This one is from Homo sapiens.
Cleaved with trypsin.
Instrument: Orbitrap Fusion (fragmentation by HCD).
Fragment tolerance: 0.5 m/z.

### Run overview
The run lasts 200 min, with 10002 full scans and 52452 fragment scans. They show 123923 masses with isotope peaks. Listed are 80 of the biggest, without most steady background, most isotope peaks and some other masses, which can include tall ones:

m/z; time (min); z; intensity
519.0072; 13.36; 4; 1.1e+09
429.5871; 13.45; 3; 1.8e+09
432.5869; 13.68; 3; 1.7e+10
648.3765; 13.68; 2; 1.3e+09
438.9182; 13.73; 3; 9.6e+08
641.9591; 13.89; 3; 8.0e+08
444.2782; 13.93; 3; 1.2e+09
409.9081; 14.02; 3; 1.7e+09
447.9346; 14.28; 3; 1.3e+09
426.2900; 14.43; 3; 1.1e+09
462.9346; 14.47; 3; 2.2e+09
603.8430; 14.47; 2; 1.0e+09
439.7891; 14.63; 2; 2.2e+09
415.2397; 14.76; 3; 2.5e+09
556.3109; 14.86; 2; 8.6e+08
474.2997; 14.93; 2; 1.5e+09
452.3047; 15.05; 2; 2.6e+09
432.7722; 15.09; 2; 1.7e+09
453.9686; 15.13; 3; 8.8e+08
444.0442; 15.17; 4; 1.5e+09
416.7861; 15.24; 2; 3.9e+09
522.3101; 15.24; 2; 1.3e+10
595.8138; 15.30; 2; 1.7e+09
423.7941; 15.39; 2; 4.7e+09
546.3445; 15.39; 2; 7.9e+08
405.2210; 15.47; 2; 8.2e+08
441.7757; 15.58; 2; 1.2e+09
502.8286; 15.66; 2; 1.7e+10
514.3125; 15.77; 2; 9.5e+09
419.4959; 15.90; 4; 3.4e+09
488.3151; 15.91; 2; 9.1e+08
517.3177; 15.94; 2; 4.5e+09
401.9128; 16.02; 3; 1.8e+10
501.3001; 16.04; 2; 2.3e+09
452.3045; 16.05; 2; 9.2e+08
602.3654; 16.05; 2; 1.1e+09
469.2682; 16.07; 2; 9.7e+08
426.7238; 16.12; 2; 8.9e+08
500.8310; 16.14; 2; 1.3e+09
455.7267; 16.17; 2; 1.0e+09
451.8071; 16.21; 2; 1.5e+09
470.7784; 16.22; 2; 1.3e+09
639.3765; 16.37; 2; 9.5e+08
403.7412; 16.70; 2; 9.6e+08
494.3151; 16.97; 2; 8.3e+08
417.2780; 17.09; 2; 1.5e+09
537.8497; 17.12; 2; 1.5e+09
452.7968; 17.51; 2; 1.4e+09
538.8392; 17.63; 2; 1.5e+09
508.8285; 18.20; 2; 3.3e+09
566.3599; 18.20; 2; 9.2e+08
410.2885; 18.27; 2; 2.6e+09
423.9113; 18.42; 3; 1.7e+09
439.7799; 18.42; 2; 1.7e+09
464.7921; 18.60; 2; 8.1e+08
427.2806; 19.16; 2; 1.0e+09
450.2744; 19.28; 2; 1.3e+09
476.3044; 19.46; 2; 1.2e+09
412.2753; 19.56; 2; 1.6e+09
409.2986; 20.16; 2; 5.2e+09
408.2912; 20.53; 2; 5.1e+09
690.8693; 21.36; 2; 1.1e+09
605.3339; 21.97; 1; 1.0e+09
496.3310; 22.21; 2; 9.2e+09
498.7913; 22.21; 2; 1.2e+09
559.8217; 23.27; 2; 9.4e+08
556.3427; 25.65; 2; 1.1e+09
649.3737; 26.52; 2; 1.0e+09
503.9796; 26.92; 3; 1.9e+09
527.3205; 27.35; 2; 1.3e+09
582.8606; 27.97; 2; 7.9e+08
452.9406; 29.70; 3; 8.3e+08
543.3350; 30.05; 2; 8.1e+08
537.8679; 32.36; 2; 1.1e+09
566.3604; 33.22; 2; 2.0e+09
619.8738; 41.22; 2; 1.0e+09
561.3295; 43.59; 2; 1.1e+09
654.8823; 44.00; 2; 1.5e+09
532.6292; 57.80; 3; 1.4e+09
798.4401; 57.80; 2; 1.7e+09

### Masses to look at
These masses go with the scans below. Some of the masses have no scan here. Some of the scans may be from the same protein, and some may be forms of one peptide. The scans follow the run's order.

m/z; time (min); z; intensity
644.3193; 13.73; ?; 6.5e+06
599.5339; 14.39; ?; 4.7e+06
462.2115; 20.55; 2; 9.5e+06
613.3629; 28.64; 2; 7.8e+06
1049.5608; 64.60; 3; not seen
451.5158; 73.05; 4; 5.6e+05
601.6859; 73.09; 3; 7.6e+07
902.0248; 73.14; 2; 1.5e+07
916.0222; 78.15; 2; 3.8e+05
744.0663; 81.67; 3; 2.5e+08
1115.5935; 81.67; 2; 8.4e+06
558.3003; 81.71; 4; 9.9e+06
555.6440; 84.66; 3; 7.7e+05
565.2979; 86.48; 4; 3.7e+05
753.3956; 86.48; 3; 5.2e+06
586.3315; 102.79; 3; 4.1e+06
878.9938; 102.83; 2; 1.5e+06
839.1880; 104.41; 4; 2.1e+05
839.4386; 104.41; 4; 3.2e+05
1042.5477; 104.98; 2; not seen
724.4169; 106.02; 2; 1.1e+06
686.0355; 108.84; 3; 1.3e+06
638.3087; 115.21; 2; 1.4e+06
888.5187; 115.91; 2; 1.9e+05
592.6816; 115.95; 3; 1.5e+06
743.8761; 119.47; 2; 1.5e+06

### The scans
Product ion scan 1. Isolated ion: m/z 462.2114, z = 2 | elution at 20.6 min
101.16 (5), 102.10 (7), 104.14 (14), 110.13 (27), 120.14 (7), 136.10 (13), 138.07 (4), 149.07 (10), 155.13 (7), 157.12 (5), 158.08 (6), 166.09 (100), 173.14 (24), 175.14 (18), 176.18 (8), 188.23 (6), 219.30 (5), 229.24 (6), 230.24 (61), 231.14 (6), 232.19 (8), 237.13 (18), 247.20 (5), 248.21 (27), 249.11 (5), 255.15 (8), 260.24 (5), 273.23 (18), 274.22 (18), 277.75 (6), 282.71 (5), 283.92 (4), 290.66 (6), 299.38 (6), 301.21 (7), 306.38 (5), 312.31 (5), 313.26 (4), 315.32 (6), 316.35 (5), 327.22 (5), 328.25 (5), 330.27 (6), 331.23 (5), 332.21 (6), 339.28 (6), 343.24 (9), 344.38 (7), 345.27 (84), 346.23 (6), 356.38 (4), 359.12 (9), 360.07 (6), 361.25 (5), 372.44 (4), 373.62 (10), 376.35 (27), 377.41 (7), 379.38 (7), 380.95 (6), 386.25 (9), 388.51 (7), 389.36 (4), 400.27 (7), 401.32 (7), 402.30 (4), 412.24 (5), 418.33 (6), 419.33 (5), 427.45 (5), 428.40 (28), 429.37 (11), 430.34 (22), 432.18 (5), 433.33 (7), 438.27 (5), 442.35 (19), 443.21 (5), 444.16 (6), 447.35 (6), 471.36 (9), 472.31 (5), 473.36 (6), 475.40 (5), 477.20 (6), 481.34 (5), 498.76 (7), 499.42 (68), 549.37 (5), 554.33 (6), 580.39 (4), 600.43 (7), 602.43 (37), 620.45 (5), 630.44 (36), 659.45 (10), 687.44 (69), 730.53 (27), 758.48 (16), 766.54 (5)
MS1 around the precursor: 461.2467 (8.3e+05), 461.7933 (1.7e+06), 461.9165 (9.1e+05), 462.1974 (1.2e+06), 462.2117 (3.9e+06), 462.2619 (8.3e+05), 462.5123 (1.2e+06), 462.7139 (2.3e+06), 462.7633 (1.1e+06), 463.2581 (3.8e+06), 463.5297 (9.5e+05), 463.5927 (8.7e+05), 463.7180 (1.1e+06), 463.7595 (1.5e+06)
Possible sequences:
* [TMT6plex]-DPGMGAM[Oxidation] (99%)
From: 60 kDa heat shock protein, mitochondrial (HSPD1, P10809)
Ion assignments:
166.09: y1
237.13: y2
345.27: b1
442.35: b2
499.42: b3
630.44: b4
687.44: b5
758.48: b6
149.07: y1-NH3
481.34: b3-H2O
471.36: a3
659.45: a5
104.14: imm. M
443.21: b2 isotope

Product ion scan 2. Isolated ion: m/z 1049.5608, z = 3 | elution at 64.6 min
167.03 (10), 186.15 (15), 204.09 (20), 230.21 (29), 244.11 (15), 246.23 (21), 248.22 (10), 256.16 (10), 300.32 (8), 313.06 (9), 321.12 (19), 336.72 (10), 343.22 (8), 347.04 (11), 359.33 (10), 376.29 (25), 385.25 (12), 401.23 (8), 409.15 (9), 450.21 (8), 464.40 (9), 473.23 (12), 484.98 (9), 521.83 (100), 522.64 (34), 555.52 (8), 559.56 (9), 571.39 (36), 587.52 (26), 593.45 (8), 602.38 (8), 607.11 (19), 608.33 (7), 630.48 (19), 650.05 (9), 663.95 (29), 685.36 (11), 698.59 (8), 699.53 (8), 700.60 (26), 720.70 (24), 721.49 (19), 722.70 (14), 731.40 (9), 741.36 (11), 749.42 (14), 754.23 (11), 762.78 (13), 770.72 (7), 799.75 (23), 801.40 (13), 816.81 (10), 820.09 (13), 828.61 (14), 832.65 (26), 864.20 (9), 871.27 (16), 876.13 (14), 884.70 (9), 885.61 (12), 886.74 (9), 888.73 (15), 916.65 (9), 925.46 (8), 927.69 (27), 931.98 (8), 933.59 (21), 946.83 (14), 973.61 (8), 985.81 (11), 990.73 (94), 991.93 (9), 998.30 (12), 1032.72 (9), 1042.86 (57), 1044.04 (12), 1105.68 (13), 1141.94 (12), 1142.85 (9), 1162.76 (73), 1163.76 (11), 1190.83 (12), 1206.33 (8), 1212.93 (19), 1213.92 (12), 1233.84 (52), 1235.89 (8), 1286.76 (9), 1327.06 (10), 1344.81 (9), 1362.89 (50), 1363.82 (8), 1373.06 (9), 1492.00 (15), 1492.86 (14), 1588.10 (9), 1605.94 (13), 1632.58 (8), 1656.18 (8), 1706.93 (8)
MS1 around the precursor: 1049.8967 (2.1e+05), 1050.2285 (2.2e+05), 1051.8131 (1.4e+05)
Possible sequences:
* [TMT6plex]-K[TMT6plex]LVQDVANNTNEEAGDGTTTATVLAR (99%)
From: 60 kDa heat shock protein, mitochondrial (HSPD1, P10809)
Ion assignments:
246.23: y2
359.33: y3
630.48: y6
731.40: y7
832.65: y8
933.59: y9
990.73: y10
1105.68: y11
1162.76: y12
1233.84: y13
1362.89: y14
1492.00: y15
1605.94: y16
1706.93: y17
587.52: b1
700.60: b2
799.75: b3
927.69: b4
464.40: b4++
1042.86: b5
521.83: b5++
1141.94: b6
571.39: b6++
1212.93: b7
607.11: b7++
1327.06: b8
1656.18: b11
828.61: b11++
916.65: y9-NH3
973.61: y10-NH3
559.56: y5 or a1
991.93: y10 isotope
1044.04: b5 isotope
1142.85: b6 isotope
1163.76: y12 isotope
1213.92: b7 isotope
1363.82: y14 isotope
1492.86: y15 isotope

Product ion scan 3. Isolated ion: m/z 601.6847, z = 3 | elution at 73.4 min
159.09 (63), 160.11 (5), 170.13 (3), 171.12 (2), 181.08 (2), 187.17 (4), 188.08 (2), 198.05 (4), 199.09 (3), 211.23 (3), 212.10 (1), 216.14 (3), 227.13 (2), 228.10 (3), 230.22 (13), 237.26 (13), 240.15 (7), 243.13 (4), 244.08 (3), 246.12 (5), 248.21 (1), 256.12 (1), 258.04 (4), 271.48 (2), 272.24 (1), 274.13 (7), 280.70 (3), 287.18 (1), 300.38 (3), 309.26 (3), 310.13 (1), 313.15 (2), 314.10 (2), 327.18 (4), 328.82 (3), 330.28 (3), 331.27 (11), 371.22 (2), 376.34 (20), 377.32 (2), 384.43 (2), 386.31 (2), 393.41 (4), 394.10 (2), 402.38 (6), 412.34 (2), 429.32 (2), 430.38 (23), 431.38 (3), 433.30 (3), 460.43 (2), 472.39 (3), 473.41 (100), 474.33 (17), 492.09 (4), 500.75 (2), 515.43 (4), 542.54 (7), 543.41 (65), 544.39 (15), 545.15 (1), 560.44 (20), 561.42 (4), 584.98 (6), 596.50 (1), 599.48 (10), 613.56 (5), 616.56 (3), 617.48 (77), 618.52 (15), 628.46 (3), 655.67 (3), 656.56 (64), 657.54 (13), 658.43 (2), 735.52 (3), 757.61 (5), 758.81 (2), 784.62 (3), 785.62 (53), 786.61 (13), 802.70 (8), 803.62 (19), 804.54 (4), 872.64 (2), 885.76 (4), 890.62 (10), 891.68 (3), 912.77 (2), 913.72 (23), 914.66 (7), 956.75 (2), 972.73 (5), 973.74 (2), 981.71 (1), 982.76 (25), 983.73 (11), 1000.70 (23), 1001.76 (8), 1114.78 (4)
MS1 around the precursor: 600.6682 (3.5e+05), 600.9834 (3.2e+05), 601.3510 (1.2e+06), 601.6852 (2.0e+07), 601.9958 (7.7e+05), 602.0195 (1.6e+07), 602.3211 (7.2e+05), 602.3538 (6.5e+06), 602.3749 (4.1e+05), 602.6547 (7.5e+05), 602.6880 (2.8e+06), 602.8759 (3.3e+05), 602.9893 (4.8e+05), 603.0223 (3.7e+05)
Possible sequences:
* [TMT6plex]-TVIIEQSWGSPK[TMT6plex] (99%)
From: 60 kDa heat shock protein, mitochondrial (HSPD1, P10809)
Ion assignments:
376.34: y1
473.41: y2
237.26: y2++
560.44: y3
617.48: y4
309.26: y4++
803.62: y5
890.62: y6
331.27: b1
430.38: b2
543.41: b3
656.56: b4
785.62: b5
913.72: b6
1000.70: b7
599.48: y4-H2O
982.76: b7-H2O
515.43: a3
757.61: a5
159.09: imm. W
377.32: y1 isotope
431.38: b2 isotope
474.33: y2 isotope
544.39: b3 isotope
561.42: y3 isotope
618.52: y4 isotope
657.54: b4 isotope
786.61: b5 isotope
804.54: y5 isotope
891.68: y6 isotope
914.66: b6 isotope
983.73: b7-H2O isotope
1001.76: b7 isotope

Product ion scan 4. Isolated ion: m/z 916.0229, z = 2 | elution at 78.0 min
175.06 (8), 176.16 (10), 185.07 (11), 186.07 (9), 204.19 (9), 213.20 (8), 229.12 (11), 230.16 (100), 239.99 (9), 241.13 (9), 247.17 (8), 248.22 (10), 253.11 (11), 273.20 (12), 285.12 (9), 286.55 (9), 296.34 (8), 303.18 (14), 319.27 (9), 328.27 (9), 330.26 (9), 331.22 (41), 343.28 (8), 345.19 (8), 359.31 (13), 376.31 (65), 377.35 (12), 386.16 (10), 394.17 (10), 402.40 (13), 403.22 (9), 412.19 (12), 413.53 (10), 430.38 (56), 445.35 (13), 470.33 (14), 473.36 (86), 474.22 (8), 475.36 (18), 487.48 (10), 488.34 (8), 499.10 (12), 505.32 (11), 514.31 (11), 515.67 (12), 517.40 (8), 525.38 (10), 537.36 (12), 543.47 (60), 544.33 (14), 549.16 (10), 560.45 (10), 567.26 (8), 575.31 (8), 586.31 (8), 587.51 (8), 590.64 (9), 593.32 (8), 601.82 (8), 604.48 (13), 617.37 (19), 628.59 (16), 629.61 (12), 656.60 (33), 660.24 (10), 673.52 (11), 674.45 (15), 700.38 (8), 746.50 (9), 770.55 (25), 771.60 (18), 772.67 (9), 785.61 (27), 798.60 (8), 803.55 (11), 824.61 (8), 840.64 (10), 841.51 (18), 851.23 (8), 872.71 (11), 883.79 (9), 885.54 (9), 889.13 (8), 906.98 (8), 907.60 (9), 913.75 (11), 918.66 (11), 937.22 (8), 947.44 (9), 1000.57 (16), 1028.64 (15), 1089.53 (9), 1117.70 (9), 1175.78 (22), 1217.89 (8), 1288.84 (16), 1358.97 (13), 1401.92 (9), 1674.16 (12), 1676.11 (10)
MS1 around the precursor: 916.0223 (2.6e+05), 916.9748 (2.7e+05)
Against scan 3, the neutral mass is about 28.00 Da heavier. Recurring here: that scan's b4, b5, b6, y1, y2, y3, y4 and y5. Moved by the same mass: scan 3's b7 to 1028.64, y6 to 918.66.
Possible sequences:
* [TMT6plex]-TVIIEQS[Formyl]WGSPK[TMT6plex] (90%)
From: 60 kDa heat shock protein, mitochondrial (HSPD1, P10809)
Ion assignments:
376.31: y1
473.36: y2
560.45: y3
617.37: y4
803.55: y5
918.66: y6
1175.78: y8
1288.84: y9
1401.92: y10
331.22: b1
430.38: b2
543.47: b3
656.60: b4
785.61: b5
913.75: b6
1028.64: b7
1358.97: b10
359.31: y1-NH3
525.38: b3-H2O
303.18: a1
402.40: a2
628.59: a4
906.98: precursor-H2O++
377.35: y1 isotope
474.22: y2 isotope
544.33: b3 isotope

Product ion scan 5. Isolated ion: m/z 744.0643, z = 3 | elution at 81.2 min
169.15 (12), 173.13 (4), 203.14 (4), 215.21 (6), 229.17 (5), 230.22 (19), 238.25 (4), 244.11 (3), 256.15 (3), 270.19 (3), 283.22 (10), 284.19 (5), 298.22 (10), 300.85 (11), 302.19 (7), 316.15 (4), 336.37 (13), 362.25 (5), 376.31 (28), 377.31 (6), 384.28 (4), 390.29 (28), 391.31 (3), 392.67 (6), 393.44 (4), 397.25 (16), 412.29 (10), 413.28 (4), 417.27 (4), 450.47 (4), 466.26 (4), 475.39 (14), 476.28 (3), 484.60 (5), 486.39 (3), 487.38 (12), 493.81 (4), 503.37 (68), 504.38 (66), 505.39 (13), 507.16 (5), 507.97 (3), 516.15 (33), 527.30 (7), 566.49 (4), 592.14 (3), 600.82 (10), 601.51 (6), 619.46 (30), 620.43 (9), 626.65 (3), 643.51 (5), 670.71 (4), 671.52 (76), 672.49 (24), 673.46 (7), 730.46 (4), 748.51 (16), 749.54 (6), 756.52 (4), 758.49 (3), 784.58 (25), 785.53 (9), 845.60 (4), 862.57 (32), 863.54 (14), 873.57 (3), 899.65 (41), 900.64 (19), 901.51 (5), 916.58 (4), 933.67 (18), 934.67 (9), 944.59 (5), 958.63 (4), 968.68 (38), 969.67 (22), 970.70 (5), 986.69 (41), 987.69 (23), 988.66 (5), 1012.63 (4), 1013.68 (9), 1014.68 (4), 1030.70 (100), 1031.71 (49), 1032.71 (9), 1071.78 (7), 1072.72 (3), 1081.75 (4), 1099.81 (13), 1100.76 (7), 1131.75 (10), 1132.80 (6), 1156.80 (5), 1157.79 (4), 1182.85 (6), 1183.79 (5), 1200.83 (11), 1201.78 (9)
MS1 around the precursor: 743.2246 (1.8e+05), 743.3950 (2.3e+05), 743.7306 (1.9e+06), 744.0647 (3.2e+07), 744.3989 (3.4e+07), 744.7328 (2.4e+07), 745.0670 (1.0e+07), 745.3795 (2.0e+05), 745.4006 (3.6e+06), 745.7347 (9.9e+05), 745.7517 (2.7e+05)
Possible sequences:
* [TMT6plex]-C[Carbamidomethyl]IPALDSLTPANEDQK[TMT6plex] (99%)
From: 60 kDa heat shock protein, mitochondrial (HSPD1, P10809)
Ion assignments:
376.31: y1
619.46: y3
748.51: y4
862.57: y5
933.67: y6
1030.70: y7
516.15: y7++
1131.75: y8
566.49: y8++
390.29: b1
503.37: b2
671.52: b4
336.37: b4++
784.58: b5
899.65: b6
986.69: b7
1099.81: b8
1200.83: b9
600.82: b9++
487.38: y2-NH3
730.46: y4-H2O
916.58: y6-NH3
1012.63: y7-H2O
1013.68: y7-NH3
968.68: b7-H2O
475.39: a2
377.31: y1 isotope
391.31: b1 isotope
620.43: y3 isotope
672.49: b4 isotope
749.54: y4 isotope
785.53: b5 isotope
863.54: y5 isotope
900.64: b6 isotope
934.67: y6 isotope
969.67: b7-H2O isotope
987.69: b7 isotope
1014.68: y7-NH3 isotope
1031.71: y7 isotope
1100.76: b8 isotope
1132.80: y8 isotope
1201.78: b9 isotope

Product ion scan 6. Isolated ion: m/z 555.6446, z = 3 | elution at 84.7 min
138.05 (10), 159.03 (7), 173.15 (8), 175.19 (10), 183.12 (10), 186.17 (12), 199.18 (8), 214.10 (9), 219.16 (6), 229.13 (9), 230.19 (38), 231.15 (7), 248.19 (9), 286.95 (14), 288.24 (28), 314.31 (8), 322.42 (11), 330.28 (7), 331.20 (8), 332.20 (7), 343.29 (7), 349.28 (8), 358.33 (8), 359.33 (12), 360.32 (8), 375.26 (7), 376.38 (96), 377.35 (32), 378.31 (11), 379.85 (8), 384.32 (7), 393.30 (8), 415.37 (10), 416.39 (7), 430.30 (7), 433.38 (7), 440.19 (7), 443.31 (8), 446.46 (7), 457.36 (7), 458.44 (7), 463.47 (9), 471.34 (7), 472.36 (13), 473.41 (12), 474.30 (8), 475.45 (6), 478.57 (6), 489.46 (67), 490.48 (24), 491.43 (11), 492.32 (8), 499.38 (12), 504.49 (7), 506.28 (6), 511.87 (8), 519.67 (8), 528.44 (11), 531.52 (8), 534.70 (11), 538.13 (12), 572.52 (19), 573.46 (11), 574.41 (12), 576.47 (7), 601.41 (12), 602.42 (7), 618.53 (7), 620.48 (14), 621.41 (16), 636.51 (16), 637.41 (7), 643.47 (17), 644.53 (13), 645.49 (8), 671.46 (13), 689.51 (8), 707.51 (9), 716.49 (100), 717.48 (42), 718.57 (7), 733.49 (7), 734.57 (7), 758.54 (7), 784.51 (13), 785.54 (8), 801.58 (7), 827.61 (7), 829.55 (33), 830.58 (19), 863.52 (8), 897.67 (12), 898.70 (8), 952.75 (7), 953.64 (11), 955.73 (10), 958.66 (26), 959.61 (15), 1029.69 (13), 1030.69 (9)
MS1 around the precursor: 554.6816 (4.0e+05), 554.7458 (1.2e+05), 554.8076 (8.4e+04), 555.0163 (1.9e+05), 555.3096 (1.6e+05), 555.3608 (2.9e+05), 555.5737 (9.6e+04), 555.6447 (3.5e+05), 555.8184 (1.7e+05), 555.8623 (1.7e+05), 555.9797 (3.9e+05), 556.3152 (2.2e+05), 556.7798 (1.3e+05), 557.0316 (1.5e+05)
Possible sequences:
* [TMT6plex]-ELEDLEAM[Oxidation]IK[TMT6plex] (99%)
From: a variant or close relative of Pre-mRNA-processing factor 40 homolog A (PRPF40A, O75400)
Ion assignments:
376.38: y1
489.46: y2
636.51: y3
707.51: y4
359.33: b1
472.36: b2
601.41: b3
716.49: b4
829.55: b5
415.37: b5++
958.66: b6
1029.69: b7
358.33: y1-H2O
618.53: y3-H2O
689.51: y4-H2O
377.35: y1 isotope
490.48: y2 isotope
637.41: y3 isotope
717.48: b4 isotope
830.58: b5 isotope
959.61: b6 isotope
1030.69: b7 isotope

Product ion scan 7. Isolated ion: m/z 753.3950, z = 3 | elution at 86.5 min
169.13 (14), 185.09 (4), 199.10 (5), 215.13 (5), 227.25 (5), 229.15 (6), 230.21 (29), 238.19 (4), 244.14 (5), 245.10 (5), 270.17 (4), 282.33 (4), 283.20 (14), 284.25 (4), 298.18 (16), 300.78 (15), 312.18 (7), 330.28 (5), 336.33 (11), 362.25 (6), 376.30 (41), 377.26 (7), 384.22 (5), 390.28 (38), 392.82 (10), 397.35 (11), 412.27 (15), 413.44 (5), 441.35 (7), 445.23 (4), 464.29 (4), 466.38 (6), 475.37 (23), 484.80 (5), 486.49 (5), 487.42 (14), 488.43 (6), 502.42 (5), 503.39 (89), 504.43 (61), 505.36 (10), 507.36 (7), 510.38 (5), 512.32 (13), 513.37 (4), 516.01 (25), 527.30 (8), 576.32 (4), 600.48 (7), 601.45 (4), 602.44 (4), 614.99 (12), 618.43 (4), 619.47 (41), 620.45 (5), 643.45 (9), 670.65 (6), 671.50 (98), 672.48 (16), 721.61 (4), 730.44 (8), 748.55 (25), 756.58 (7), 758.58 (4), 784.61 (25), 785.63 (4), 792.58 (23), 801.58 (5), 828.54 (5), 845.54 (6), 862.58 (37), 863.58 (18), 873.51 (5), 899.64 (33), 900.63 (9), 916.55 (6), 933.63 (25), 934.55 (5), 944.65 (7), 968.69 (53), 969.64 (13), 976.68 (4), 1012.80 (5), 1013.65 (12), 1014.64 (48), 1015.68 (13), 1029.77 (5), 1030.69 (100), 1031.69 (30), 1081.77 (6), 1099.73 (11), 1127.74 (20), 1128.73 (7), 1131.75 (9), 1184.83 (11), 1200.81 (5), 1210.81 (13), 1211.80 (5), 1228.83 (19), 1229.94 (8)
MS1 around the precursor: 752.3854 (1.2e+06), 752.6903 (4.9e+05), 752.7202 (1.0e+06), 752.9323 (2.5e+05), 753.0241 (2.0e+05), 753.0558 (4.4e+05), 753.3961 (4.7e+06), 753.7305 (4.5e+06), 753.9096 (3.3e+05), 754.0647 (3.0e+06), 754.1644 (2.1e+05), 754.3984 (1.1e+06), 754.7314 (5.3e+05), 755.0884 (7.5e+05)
Against scan 5, the neutral mass is about 27.99 Da heavier. The peaks in common include scan 5's y1, y3, y4, y5, y6, y7, y7++ and y8. Moved by the same mass, divided by the ion's charge: scan 5's b7 to 1014.64, b8 to 1127.74, b9 to 1228.83, b9++ to 614.99.
Possible sequences:
* [TMT6plex]-C[Carbamidomethyl]IPALDS[Formyl]LTPANEDQK[TMT6plex] (85%)
* none of these (15%)
From: 60 kDa heat shock protein, mitochondrial (HSPD1, P10809)
Ion assignments:
376.30: y1
504.43: y2
619.47: y3
748.55: y4
862.58: y5
933.63: y6
1030.69: y7
516.01: y7++
1131.75: y8
390.28: b1
503.39: b2
600.48: b3
671.50: b4
336.33: b4++
784.61: b5
392.82: b5++
899.64: b6
1014.64: b7
1127.74: b8
1228.83: b9
614.99: b9++
486.49: y2-H2O
487.42: y2-NH3
845.54: y5-NH3
916.55: y6-NH3
1013.65: y7-NH3
362.25: a1
475.37: a2
377.26: y1 isotope
488.43: y2-NH3 isotope
505.36: y2 isotope
620.45: y3 isotope
672.48: b4 isotope
785.63: b5 isotope
863.58: y5 isotope
900.63: b6 isotope
934.55: y6 isotope
1015.68: b7 isotope
1031.69: y7 isotope
1128.73: b8 isotope
1229.94: b9 isotope

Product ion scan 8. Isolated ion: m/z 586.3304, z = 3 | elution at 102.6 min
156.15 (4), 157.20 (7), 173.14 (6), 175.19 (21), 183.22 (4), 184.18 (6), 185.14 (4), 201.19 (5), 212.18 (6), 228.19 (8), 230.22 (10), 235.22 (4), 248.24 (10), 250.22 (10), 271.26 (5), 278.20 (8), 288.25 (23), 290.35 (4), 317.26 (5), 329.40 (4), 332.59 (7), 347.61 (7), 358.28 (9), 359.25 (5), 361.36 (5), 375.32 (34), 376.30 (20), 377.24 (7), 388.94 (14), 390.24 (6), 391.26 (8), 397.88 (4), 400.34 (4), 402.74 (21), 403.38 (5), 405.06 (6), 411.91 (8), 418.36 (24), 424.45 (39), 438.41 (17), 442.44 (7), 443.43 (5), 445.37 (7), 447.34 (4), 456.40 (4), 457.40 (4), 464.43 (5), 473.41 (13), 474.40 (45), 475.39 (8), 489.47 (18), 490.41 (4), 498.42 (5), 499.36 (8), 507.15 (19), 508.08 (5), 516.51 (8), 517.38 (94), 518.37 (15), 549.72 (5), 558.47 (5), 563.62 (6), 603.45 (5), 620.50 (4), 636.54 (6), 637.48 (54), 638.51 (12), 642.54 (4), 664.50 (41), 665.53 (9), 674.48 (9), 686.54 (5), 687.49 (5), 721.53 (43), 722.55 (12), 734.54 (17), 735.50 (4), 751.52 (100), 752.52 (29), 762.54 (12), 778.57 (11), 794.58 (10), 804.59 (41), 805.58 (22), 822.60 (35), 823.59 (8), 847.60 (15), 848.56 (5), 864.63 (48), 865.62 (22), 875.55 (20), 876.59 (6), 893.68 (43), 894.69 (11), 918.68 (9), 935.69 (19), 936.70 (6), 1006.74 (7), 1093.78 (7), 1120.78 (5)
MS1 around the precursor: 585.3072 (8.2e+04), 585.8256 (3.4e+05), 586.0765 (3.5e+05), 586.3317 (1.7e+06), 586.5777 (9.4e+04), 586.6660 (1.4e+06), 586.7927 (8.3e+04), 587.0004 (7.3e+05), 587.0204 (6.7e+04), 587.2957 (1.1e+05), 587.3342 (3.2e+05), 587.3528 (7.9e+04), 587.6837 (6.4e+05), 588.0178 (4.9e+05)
Possible sequences:
* [TMT6plex]-STVFGTALNYVSLR (99%)
From: Lanosterol synthase (LSS, P48449)
Ion assignments:
175.19: y1
288.25: y2
375.32: y3
474.40: y4
637.48: y5
751.52: y6
864.63: y7
935.69: y8
1093.78: y10
317.26: b1
418.36: b2
517.38: b3
664.50: b4
721.53: b5
822.60: b6
893.68: b7
447.34: b7++
1006.74: b8
1120.78: b9
642.54: b10++
157.20: y1-H2O
271.26: y2-NH3
358.28: y3-NH3
456.40: y4-H2O
457.40: y4-NH3
734.54: y6-NH3
847.60: y7-NH3
400.34: b2-H2O
499.36: b3-H2O
804.59: b6-H2O
875.55: b7-H2O
438.41: b7-H2O++
489.47: a3
794.58: a6
475.39: y4 isotope
518.37: b3 isotope
638.51: y5 isotope
665.53: b4 isotope
722.55: b5 isotope
752.52: y6 isotope
805.58: b6-H2O isotope
823.59: b6 isotope
848.56: y7-NH3 isotope
865.62: y7 isotope
876.59: b7-H2O isotope
894.69: b7 isotope
936.70: y8 isotope

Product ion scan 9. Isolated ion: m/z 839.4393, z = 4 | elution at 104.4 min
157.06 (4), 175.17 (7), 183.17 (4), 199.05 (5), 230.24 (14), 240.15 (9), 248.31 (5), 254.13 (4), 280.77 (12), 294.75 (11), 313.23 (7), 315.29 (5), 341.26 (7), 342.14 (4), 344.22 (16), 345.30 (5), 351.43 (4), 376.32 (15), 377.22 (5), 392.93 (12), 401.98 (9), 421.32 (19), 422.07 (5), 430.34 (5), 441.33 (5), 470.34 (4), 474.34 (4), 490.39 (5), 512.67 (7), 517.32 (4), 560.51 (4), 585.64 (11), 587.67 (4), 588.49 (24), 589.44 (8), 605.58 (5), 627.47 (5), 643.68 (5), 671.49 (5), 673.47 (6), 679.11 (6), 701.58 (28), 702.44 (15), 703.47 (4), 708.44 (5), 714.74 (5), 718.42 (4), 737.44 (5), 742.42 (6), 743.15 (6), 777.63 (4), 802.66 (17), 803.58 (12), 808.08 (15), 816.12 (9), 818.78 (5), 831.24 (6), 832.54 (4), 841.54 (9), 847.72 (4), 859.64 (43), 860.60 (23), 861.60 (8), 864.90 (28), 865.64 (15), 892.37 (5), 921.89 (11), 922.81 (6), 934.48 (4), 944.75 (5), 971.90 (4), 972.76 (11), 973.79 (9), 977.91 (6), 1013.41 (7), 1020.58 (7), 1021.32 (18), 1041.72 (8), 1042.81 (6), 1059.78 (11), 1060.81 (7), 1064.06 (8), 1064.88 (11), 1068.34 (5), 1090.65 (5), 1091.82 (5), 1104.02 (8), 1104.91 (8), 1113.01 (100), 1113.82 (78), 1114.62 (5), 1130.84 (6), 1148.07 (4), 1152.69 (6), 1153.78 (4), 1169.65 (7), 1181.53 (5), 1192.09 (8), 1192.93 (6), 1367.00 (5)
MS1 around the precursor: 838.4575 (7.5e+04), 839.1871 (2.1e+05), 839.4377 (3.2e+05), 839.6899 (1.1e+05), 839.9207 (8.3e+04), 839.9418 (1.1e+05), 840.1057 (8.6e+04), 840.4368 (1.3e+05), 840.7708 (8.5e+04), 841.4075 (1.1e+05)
Possible sequences:
* [TMT6plex]-NPFLTGLSAPSPTNPFGAGEPGRPTLNQMR selected as M+1 (90%)
From: Epsin-3 (EPN3, Q9H201)
Ion assignments:
585.64: y10++
816.12: y15++
864.90: y16++
921.89: y17++
1113.01: y21++
344.22: b1
441.33: b2
588.49: b3
701.58: b4
802.66: b5
401.98: b5++
972.76: b7
1059.78: b8
1130.84: b9
1041.72: b8-H2O
560.51: a3
841.54: y7-H2O or b6-H2O
859.64: y7 or b6
589.44: b3 isotope
702.44: b4 isotope
1060.81: b8 isotope

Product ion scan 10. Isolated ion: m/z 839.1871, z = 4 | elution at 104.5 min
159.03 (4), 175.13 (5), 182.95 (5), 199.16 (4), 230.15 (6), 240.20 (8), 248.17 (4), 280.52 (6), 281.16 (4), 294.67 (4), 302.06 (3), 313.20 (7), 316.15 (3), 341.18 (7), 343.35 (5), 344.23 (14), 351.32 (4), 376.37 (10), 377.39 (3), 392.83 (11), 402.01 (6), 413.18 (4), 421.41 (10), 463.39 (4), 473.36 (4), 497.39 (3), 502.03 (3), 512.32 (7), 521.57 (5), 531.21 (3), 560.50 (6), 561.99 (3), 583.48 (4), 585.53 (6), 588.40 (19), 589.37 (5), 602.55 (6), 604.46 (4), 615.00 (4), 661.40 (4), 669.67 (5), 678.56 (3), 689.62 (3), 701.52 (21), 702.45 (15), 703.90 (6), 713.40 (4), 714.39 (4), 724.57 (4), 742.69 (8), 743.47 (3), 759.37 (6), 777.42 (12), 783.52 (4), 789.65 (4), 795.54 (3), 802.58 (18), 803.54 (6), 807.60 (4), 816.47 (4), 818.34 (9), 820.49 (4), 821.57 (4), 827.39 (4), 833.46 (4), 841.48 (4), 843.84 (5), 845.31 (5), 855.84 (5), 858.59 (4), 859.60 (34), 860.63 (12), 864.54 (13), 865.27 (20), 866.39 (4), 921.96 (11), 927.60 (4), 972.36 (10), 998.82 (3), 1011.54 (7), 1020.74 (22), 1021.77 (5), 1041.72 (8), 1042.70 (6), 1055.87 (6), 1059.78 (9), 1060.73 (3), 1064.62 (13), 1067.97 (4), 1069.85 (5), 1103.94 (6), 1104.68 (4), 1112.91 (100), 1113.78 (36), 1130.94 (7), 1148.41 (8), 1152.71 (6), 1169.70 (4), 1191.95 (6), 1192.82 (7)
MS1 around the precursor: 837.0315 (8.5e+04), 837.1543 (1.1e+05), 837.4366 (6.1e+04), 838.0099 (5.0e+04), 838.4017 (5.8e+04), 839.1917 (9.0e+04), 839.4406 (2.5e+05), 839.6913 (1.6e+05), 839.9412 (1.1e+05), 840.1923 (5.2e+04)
Possible sequences:
* [TMT6plex]-NPFLTGLSAPSPTNPFGAGEPGRPTLNQMR (99%)
From: Epsin-3 (EPN3, Q9H201)
Ion assignments:
175.13: y1
661.40: y5
1169.70: y10
742.69: y14++
864.54: y16++
972.36: y18++
1020.74: y19++
1112.91: y21++
1148.41: y22++
344.23: b1
588.40: b3
701.52: b4
802.58: b5
1059.78: b8
1152.71: y10-NH3
1041.72: b8-H2O
859.60: b6 or y7
589.37: b3 isotope
803.54: b5 isotope
1060.73: b8 isotope

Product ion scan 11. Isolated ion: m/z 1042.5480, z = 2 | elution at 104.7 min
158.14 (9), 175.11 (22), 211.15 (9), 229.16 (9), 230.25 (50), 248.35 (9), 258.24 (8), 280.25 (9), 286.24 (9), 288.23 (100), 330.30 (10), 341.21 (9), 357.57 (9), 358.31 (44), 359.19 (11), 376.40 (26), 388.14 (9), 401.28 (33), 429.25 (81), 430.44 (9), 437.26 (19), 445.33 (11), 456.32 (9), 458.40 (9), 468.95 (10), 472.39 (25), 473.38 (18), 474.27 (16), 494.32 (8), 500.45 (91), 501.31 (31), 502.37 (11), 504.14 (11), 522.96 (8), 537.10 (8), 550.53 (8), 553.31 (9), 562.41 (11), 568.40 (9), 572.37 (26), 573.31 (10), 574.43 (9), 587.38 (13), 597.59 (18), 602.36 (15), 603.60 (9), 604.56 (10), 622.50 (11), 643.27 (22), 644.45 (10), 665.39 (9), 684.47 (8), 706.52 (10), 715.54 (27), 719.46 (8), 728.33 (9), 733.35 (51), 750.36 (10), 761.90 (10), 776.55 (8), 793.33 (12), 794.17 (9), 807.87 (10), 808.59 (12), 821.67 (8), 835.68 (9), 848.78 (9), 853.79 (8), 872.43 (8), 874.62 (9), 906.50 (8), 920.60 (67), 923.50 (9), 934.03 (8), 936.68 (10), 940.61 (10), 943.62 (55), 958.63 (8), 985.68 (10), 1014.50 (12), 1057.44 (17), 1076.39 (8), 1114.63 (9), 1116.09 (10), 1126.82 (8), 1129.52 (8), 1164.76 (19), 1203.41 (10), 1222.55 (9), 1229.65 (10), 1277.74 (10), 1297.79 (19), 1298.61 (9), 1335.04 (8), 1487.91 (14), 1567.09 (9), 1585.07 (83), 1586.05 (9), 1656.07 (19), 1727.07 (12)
Possible sequences:
* [TMT6plex]-QAAPPIELDAVW[Dioxidation]EDIR (85%)
* none of these (15%)
From: Pre-mRNA-processing factor 40 homolog A (PRPF40A, O75400)
Ion assignments:
175.11: y1
288.23: y2
750.36: y5
920.60: y7
1277.74: y10
1487.91: y12
1585.07: y13
1656.07: y14
1727.07: y15
358.31: b1
429.25: b2
500.45: b3
597.59: b4
936.68: b7
1164.76: b9
1335.04: b11
158.14: y1-NH3
733.35: y5-NH3
330.30: a1
401.28: a2
472.39: a3
359.19: b1 isotope
430.44: b2 isotope
501.31: b3 isotope
1586.05: y13 isotope

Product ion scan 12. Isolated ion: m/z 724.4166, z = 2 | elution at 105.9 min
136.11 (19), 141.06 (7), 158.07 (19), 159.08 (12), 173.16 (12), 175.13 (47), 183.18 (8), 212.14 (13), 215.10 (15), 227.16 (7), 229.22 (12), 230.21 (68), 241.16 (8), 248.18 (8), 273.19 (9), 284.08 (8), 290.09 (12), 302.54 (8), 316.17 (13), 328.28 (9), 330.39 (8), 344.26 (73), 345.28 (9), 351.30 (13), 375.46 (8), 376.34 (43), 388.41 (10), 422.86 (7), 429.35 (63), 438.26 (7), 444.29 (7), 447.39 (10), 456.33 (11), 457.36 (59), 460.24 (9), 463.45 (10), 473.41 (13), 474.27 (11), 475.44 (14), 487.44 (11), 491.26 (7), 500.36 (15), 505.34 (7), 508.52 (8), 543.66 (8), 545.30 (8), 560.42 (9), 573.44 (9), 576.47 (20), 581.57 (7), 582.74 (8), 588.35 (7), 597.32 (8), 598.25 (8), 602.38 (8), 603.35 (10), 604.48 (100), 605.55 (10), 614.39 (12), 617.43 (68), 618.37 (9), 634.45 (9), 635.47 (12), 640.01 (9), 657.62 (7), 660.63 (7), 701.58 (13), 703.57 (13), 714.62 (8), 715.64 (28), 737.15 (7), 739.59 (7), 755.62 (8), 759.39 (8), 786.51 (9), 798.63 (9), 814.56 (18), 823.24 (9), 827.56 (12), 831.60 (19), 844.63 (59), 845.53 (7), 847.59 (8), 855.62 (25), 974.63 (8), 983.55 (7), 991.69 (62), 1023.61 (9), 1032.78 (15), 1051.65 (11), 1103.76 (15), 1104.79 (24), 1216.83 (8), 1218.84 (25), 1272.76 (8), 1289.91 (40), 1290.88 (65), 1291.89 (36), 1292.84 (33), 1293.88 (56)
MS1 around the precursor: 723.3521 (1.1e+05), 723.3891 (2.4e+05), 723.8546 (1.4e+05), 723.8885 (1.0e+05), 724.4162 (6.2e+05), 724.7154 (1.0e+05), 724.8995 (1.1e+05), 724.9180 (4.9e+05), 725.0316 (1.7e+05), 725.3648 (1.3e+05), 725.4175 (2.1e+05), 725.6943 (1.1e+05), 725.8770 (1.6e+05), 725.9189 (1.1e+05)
Possible sequences:
* [TMT6plex]-NIFPIW[Dioxidation]ALGR (90%)
From: Lanosterol synthase (LSS, P48449)
Ion assignments:
175.13: y1
345.28: y3
634.45: y5
844.63: y7
422.86: y7++
991.69: y8
1104.79: y9
344.26: b1
457.36: b2
604.48: b3
701.58: b4
814.56: b5
1032.78: b6
1103.76: b7
1216.83: b8
328.28: y3-NH3
617.43: y5-NH3
827.56: y7-NH3
974.63: y8-NH3
429.35: a2
576.47: a3
715.64: precursor-H2O++
605.55: b3 isotope
618.37: y5-NH3 isotope
845.53: y7 isotope

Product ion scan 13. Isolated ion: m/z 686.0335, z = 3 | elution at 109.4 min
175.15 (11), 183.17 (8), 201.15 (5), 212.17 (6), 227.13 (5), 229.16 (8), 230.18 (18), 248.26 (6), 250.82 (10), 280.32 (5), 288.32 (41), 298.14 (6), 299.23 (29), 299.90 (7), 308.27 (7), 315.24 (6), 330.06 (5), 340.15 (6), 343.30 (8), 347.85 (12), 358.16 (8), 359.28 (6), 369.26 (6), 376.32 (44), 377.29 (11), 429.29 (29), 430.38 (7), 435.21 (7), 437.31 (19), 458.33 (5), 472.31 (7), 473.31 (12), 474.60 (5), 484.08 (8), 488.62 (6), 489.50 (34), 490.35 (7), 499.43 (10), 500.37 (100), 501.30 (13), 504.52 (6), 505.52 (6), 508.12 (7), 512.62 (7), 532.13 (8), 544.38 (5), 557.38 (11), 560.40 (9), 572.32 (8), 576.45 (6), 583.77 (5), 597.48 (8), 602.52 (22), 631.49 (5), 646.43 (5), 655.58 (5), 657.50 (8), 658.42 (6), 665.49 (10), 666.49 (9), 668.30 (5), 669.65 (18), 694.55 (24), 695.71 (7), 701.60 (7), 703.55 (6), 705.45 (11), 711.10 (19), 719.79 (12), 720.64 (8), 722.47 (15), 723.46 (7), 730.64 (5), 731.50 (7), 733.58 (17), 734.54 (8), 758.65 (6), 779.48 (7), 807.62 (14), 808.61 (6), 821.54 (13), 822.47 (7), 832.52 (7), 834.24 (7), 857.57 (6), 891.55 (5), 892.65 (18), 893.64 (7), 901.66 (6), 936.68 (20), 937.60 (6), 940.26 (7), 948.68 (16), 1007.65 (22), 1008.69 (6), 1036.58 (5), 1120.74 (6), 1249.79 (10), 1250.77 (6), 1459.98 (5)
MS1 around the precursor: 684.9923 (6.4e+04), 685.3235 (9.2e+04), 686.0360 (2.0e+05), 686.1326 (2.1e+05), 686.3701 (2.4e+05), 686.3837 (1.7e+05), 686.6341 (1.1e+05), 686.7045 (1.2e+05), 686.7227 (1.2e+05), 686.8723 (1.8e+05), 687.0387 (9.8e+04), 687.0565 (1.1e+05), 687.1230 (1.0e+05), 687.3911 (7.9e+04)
Compared with scan 11, this peptide measures about 28.00 Da lighter. Shared peaks include that scan's b2, b3, b4, b7, y1 and y2. Shifted by that mass: that scan's y5 to 722.47, y7 to 892.65, y10 to 1249.79, y12 to 1459.98.
Possible sequences:
* [TMT6plex]-QAAPPIELDAVW[Trp->Kynurenin]EDIR (90%)
From: Pre-mRNA-processing factor 40 homolog A (PRPF40A, O75400)
Ion assignments:
175.15: y1
288.32: y2
722.47: y5
821.54: y6
892.65: y7
1007.65: y8
504.52: y8++
1120.74: y9
1249.79: y10
1459.98: y12
730.64: y12++
429.29: b2
500.37: b3
250.82: b3++
597.48: b4
694.55: b5
347.85: b5++
807.62: b6
936.68: b7
705.45: y5-NH3
430.38: b2 isotope
501.30: b3 isotope
695.71: b5 isotope
723.46: y5 isotope
808.61: b6 isotope
822.47: y6 isotope
893.64: y7 isotope
937.60: b7 isotope
1008.69: y8 isotope
1250.77: y10 isotope

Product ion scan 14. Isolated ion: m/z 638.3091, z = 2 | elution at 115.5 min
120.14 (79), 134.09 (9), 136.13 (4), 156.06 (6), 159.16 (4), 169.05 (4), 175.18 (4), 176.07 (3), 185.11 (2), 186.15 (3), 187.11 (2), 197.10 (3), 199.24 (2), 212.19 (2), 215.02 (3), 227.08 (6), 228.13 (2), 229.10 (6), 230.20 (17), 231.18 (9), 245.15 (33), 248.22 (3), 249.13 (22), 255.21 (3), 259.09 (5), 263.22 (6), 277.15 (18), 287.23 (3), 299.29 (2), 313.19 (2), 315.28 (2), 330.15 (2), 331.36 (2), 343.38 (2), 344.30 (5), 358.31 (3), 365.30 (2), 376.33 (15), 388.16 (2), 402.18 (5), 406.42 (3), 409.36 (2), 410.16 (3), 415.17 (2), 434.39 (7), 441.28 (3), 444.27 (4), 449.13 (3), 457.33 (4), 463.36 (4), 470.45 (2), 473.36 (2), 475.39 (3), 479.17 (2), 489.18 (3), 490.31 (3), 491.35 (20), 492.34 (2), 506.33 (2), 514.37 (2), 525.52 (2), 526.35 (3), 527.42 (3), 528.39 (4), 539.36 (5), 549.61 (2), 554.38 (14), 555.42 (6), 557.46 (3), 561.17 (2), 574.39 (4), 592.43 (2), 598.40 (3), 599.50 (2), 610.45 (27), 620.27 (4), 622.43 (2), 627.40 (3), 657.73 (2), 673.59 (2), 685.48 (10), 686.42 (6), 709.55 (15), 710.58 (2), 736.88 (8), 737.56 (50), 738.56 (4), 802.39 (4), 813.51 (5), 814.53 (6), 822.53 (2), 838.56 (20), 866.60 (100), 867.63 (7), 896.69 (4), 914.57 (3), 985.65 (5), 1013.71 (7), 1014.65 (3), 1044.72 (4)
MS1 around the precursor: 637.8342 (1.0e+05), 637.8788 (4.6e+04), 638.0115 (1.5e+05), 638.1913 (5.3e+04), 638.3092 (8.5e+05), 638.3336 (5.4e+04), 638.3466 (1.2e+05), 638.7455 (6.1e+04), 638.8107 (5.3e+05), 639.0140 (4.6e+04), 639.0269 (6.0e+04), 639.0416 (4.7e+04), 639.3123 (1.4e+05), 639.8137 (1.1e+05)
Possible sequences:
* [TMT6plex]-GFGFVEFED (99%)
From: Serine/arginine-rich splicing factor 5 (SRSF5, Q13243)
Ion assignments:
134.09: y1
263.22: y2
539.36: y4
287.23: b1
434.39: b2
491.35: b3
737.56: b5
866.60: b6
1013.71: b7
245.15: y2-H2O
473.36: b3-H2O
406.42: a2
463.36: a3
610.45: a4
709.55: a5
838.56: a6
120.14: imm. F
492.34: b3 isotope
738.56: b5 isotope
867.63: b6 isotope
1014.65: b7 isotope

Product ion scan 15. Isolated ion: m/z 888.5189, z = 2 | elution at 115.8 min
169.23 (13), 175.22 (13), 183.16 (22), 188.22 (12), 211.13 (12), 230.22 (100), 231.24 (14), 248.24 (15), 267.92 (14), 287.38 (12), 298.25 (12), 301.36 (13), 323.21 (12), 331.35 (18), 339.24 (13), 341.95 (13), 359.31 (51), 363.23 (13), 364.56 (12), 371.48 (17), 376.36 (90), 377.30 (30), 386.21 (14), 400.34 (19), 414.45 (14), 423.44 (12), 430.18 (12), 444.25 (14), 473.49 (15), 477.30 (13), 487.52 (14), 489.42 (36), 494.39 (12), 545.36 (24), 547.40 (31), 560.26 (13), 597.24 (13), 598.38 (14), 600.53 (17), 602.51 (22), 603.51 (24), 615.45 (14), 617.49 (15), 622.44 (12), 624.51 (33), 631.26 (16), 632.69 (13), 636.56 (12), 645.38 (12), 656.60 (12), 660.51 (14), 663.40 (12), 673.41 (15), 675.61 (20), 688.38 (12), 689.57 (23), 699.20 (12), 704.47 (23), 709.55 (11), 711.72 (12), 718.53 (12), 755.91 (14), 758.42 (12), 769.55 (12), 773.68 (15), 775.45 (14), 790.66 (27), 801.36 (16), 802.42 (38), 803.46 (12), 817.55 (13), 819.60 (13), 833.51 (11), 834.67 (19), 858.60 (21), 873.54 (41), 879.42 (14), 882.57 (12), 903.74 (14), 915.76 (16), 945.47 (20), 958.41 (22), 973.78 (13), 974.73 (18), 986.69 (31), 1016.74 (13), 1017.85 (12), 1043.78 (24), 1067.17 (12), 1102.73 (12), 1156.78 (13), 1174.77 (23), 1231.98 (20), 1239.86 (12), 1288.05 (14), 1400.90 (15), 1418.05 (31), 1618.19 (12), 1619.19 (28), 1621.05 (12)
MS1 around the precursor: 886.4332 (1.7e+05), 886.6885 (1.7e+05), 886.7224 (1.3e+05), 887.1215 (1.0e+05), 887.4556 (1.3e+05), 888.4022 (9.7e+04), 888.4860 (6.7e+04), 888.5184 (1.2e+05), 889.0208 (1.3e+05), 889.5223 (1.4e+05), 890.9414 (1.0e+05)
Possible sequences:
* [TMT6plex]-EWGAEALTSLIK[TMT6plex] (99%)
From: Protein MON2 homolog (MON2, Q7Z3U7)
Ion assignments:
376.36: y1
489.42: y2
602.51: y3
689.57: y4
790.66: y5
903.74: y6
974.73: y7
1174.77: y9
1231.98: y10
1418.05: y11
709.55: y11++
359.31: b1
545.36: b2
673.41: b4
802.42: b5
873.54: b6
986.69: b7
331.35: a1
645.38: a4
1156.78: y9-H2O or b9-H2O
1400.90: b11 or y11-NH3
377.30: y1 isotope
803.46: b5 isotope

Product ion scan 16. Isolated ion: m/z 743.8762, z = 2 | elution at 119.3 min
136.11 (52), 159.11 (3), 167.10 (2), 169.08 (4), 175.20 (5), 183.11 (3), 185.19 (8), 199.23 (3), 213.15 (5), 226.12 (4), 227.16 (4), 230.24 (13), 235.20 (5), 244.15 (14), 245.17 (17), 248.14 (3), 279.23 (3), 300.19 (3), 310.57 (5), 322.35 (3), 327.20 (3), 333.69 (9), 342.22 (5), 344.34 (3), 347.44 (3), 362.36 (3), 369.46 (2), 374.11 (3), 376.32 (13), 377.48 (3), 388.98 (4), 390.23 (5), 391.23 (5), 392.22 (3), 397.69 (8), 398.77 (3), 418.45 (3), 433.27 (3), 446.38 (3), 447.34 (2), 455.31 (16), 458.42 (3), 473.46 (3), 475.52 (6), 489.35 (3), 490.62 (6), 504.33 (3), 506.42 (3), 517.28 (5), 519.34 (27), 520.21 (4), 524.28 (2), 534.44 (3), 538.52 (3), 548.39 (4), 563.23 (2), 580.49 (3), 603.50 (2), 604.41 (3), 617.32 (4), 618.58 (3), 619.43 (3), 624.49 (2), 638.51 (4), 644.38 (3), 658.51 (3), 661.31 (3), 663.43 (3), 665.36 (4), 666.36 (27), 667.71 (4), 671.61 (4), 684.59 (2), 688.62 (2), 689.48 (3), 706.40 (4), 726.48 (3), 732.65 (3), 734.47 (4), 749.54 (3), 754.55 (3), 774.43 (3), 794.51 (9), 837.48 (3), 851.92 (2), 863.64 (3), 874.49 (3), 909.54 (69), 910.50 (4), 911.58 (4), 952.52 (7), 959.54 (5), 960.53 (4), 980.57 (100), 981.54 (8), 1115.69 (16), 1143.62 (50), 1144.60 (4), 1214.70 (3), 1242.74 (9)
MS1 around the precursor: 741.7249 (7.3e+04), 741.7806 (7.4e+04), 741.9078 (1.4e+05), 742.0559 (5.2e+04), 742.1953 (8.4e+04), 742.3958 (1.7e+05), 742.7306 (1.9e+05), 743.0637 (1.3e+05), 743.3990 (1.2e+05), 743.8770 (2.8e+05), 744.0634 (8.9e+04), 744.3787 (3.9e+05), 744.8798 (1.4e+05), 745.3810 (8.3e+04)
Possible sequences:
* [TMT6plex]-C[Carbamidomethyl]EFQDAYVLL (99%)
From: 60 kDa heat shock protein, mitochondrial (HSPD1, P10809)
Ion assignments:
245.17: y2
344.34: y3
390.23: b1
519.34: b2
666.36: b3
794.51: b4
909.54: b5
980.57: b6
1143.62: b7
1242.74: b8
362.36: a1
638.51: a3
1115.69: a7
1214.70: a8
136.11: imm. Y
520.21: b2 isotope
910.50: b5 isotope
981.54: b6 isotope
1144.60: b7 isotope

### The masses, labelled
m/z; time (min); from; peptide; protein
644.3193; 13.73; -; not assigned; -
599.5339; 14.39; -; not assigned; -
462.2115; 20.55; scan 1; [TMT6plex]-DPGMGAM[Oxidation]; HSPD1
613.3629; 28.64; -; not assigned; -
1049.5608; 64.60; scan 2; [TMT6plex]-K[TMT6plex]LVQDVANNTNEEAGDGTTTATVLAR; HSPD1
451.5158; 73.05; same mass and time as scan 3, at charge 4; [TMT6plex]-TVIIEQSWGSPK[TMT6plex]; HSPD1
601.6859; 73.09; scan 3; [TMT6plex]-TVIIEQSWGSPK[TMT6plex]; HSPD1
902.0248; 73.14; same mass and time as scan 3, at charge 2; [TMT6plex]-TVIIEQSWGSPK[TMT6plex]; HSPD1
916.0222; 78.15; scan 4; [TMT6plex]-TVIIEQS[Formyl]WGSPK[TMT6plex]; HSPD1
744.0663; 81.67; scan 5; [TMT6plex]-C[Carbamidomethyl]IPALDSLTPANEDQK[TMT6plex]; HSPD1
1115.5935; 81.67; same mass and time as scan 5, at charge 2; [TMT6plex]-C[Carbamidomethyl]IPALDSLTPANEDQK[TMT6plex]; HSPD1
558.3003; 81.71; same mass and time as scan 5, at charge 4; [TMT6plex]-C[Carbamidomethyl]IPALDSLTPANEDQK[TMT6plex]; HSPD1
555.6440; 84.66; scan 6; [TMT6plex]-ELEDLEAM[Oxidation]IK[TMT6plex]; a variant or close relative of PRPF40A
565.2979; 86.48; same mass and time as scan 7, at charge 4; [TMT6plex]-C[Carbamidomethyl]IPALDS[Formyl]LTPANEDQK[TMT6plex]; HSPD1
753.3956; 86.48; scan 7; [TMT6plex]-C[Carbamidomethyl]IPALDS[Formyl]LTPANEDQK[TMT6plex]; HSPD1
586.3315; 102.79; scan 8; [TMT6plex]-STVFGTALNYVSLR; LSS
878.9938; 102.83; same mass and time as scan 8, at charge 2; [TMT6plex]-STVFGTALNYVSLR; LSS
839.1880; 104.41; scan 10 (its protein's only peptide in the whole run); [TMT6plex]-NPFLTGLSAPSPTNPFGAGEPGRPTLNQMR; EPN3 (rests on one peptide)
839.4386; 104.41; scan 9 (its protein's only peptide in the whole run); [TMT6plex]-NPFLTGLSAPSPTNPFGAGEPGRPTLNQMR selected as M+1; EPN3 (rests on one peptide)
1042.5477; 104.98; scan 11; [TMT6plex]-QAAPPIELDAVW[Dioxidation]EDIR; PRPF40A
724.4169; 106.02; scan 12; [TMT6plex]-NIFPIW[Dioxidation]ALGR; LSS
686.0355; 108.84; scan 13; [TMT6plex]-QAAPPIELDAVW[Trp->Kynurenin]EDIR; PRPF40A
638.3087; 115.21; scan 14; [TMT6plex]-GFGFVEFED; SRSF5
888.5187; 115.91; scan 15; [TMT6plex]-EWGAEALTSLIK[TMT6plex]; MON2
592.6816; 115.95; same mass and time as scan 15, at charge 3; [TMT6plex]-EWGAEALTSLIK[TMT6plex]; MON2
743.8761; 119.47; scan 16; [TMT6plex]-C[Carbamidomethyl]EFQDAYVLL; HSPD1

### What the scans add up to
- Scans 1, 2, 3, 4, 5, 7 and 16: 5 peptides of 60 kDa heat shock protein, mitochondrial (HSPD1, P10809). These scans cover residues 61-72, 96-121, 237-246, 447-462 and 555-561 of its 573 residues.
- Scans 6, 11 and 13: 2 peptides of Pre-mRNA-processing factor 40 homolog A (PRPF40A, O75400) or of its close relatives.
- Scans 8 and 12: 2 peptides of Lanosterol synthase (LSS, P48449). These scans cover residues 149-162 and 709-718 of its 732 residues.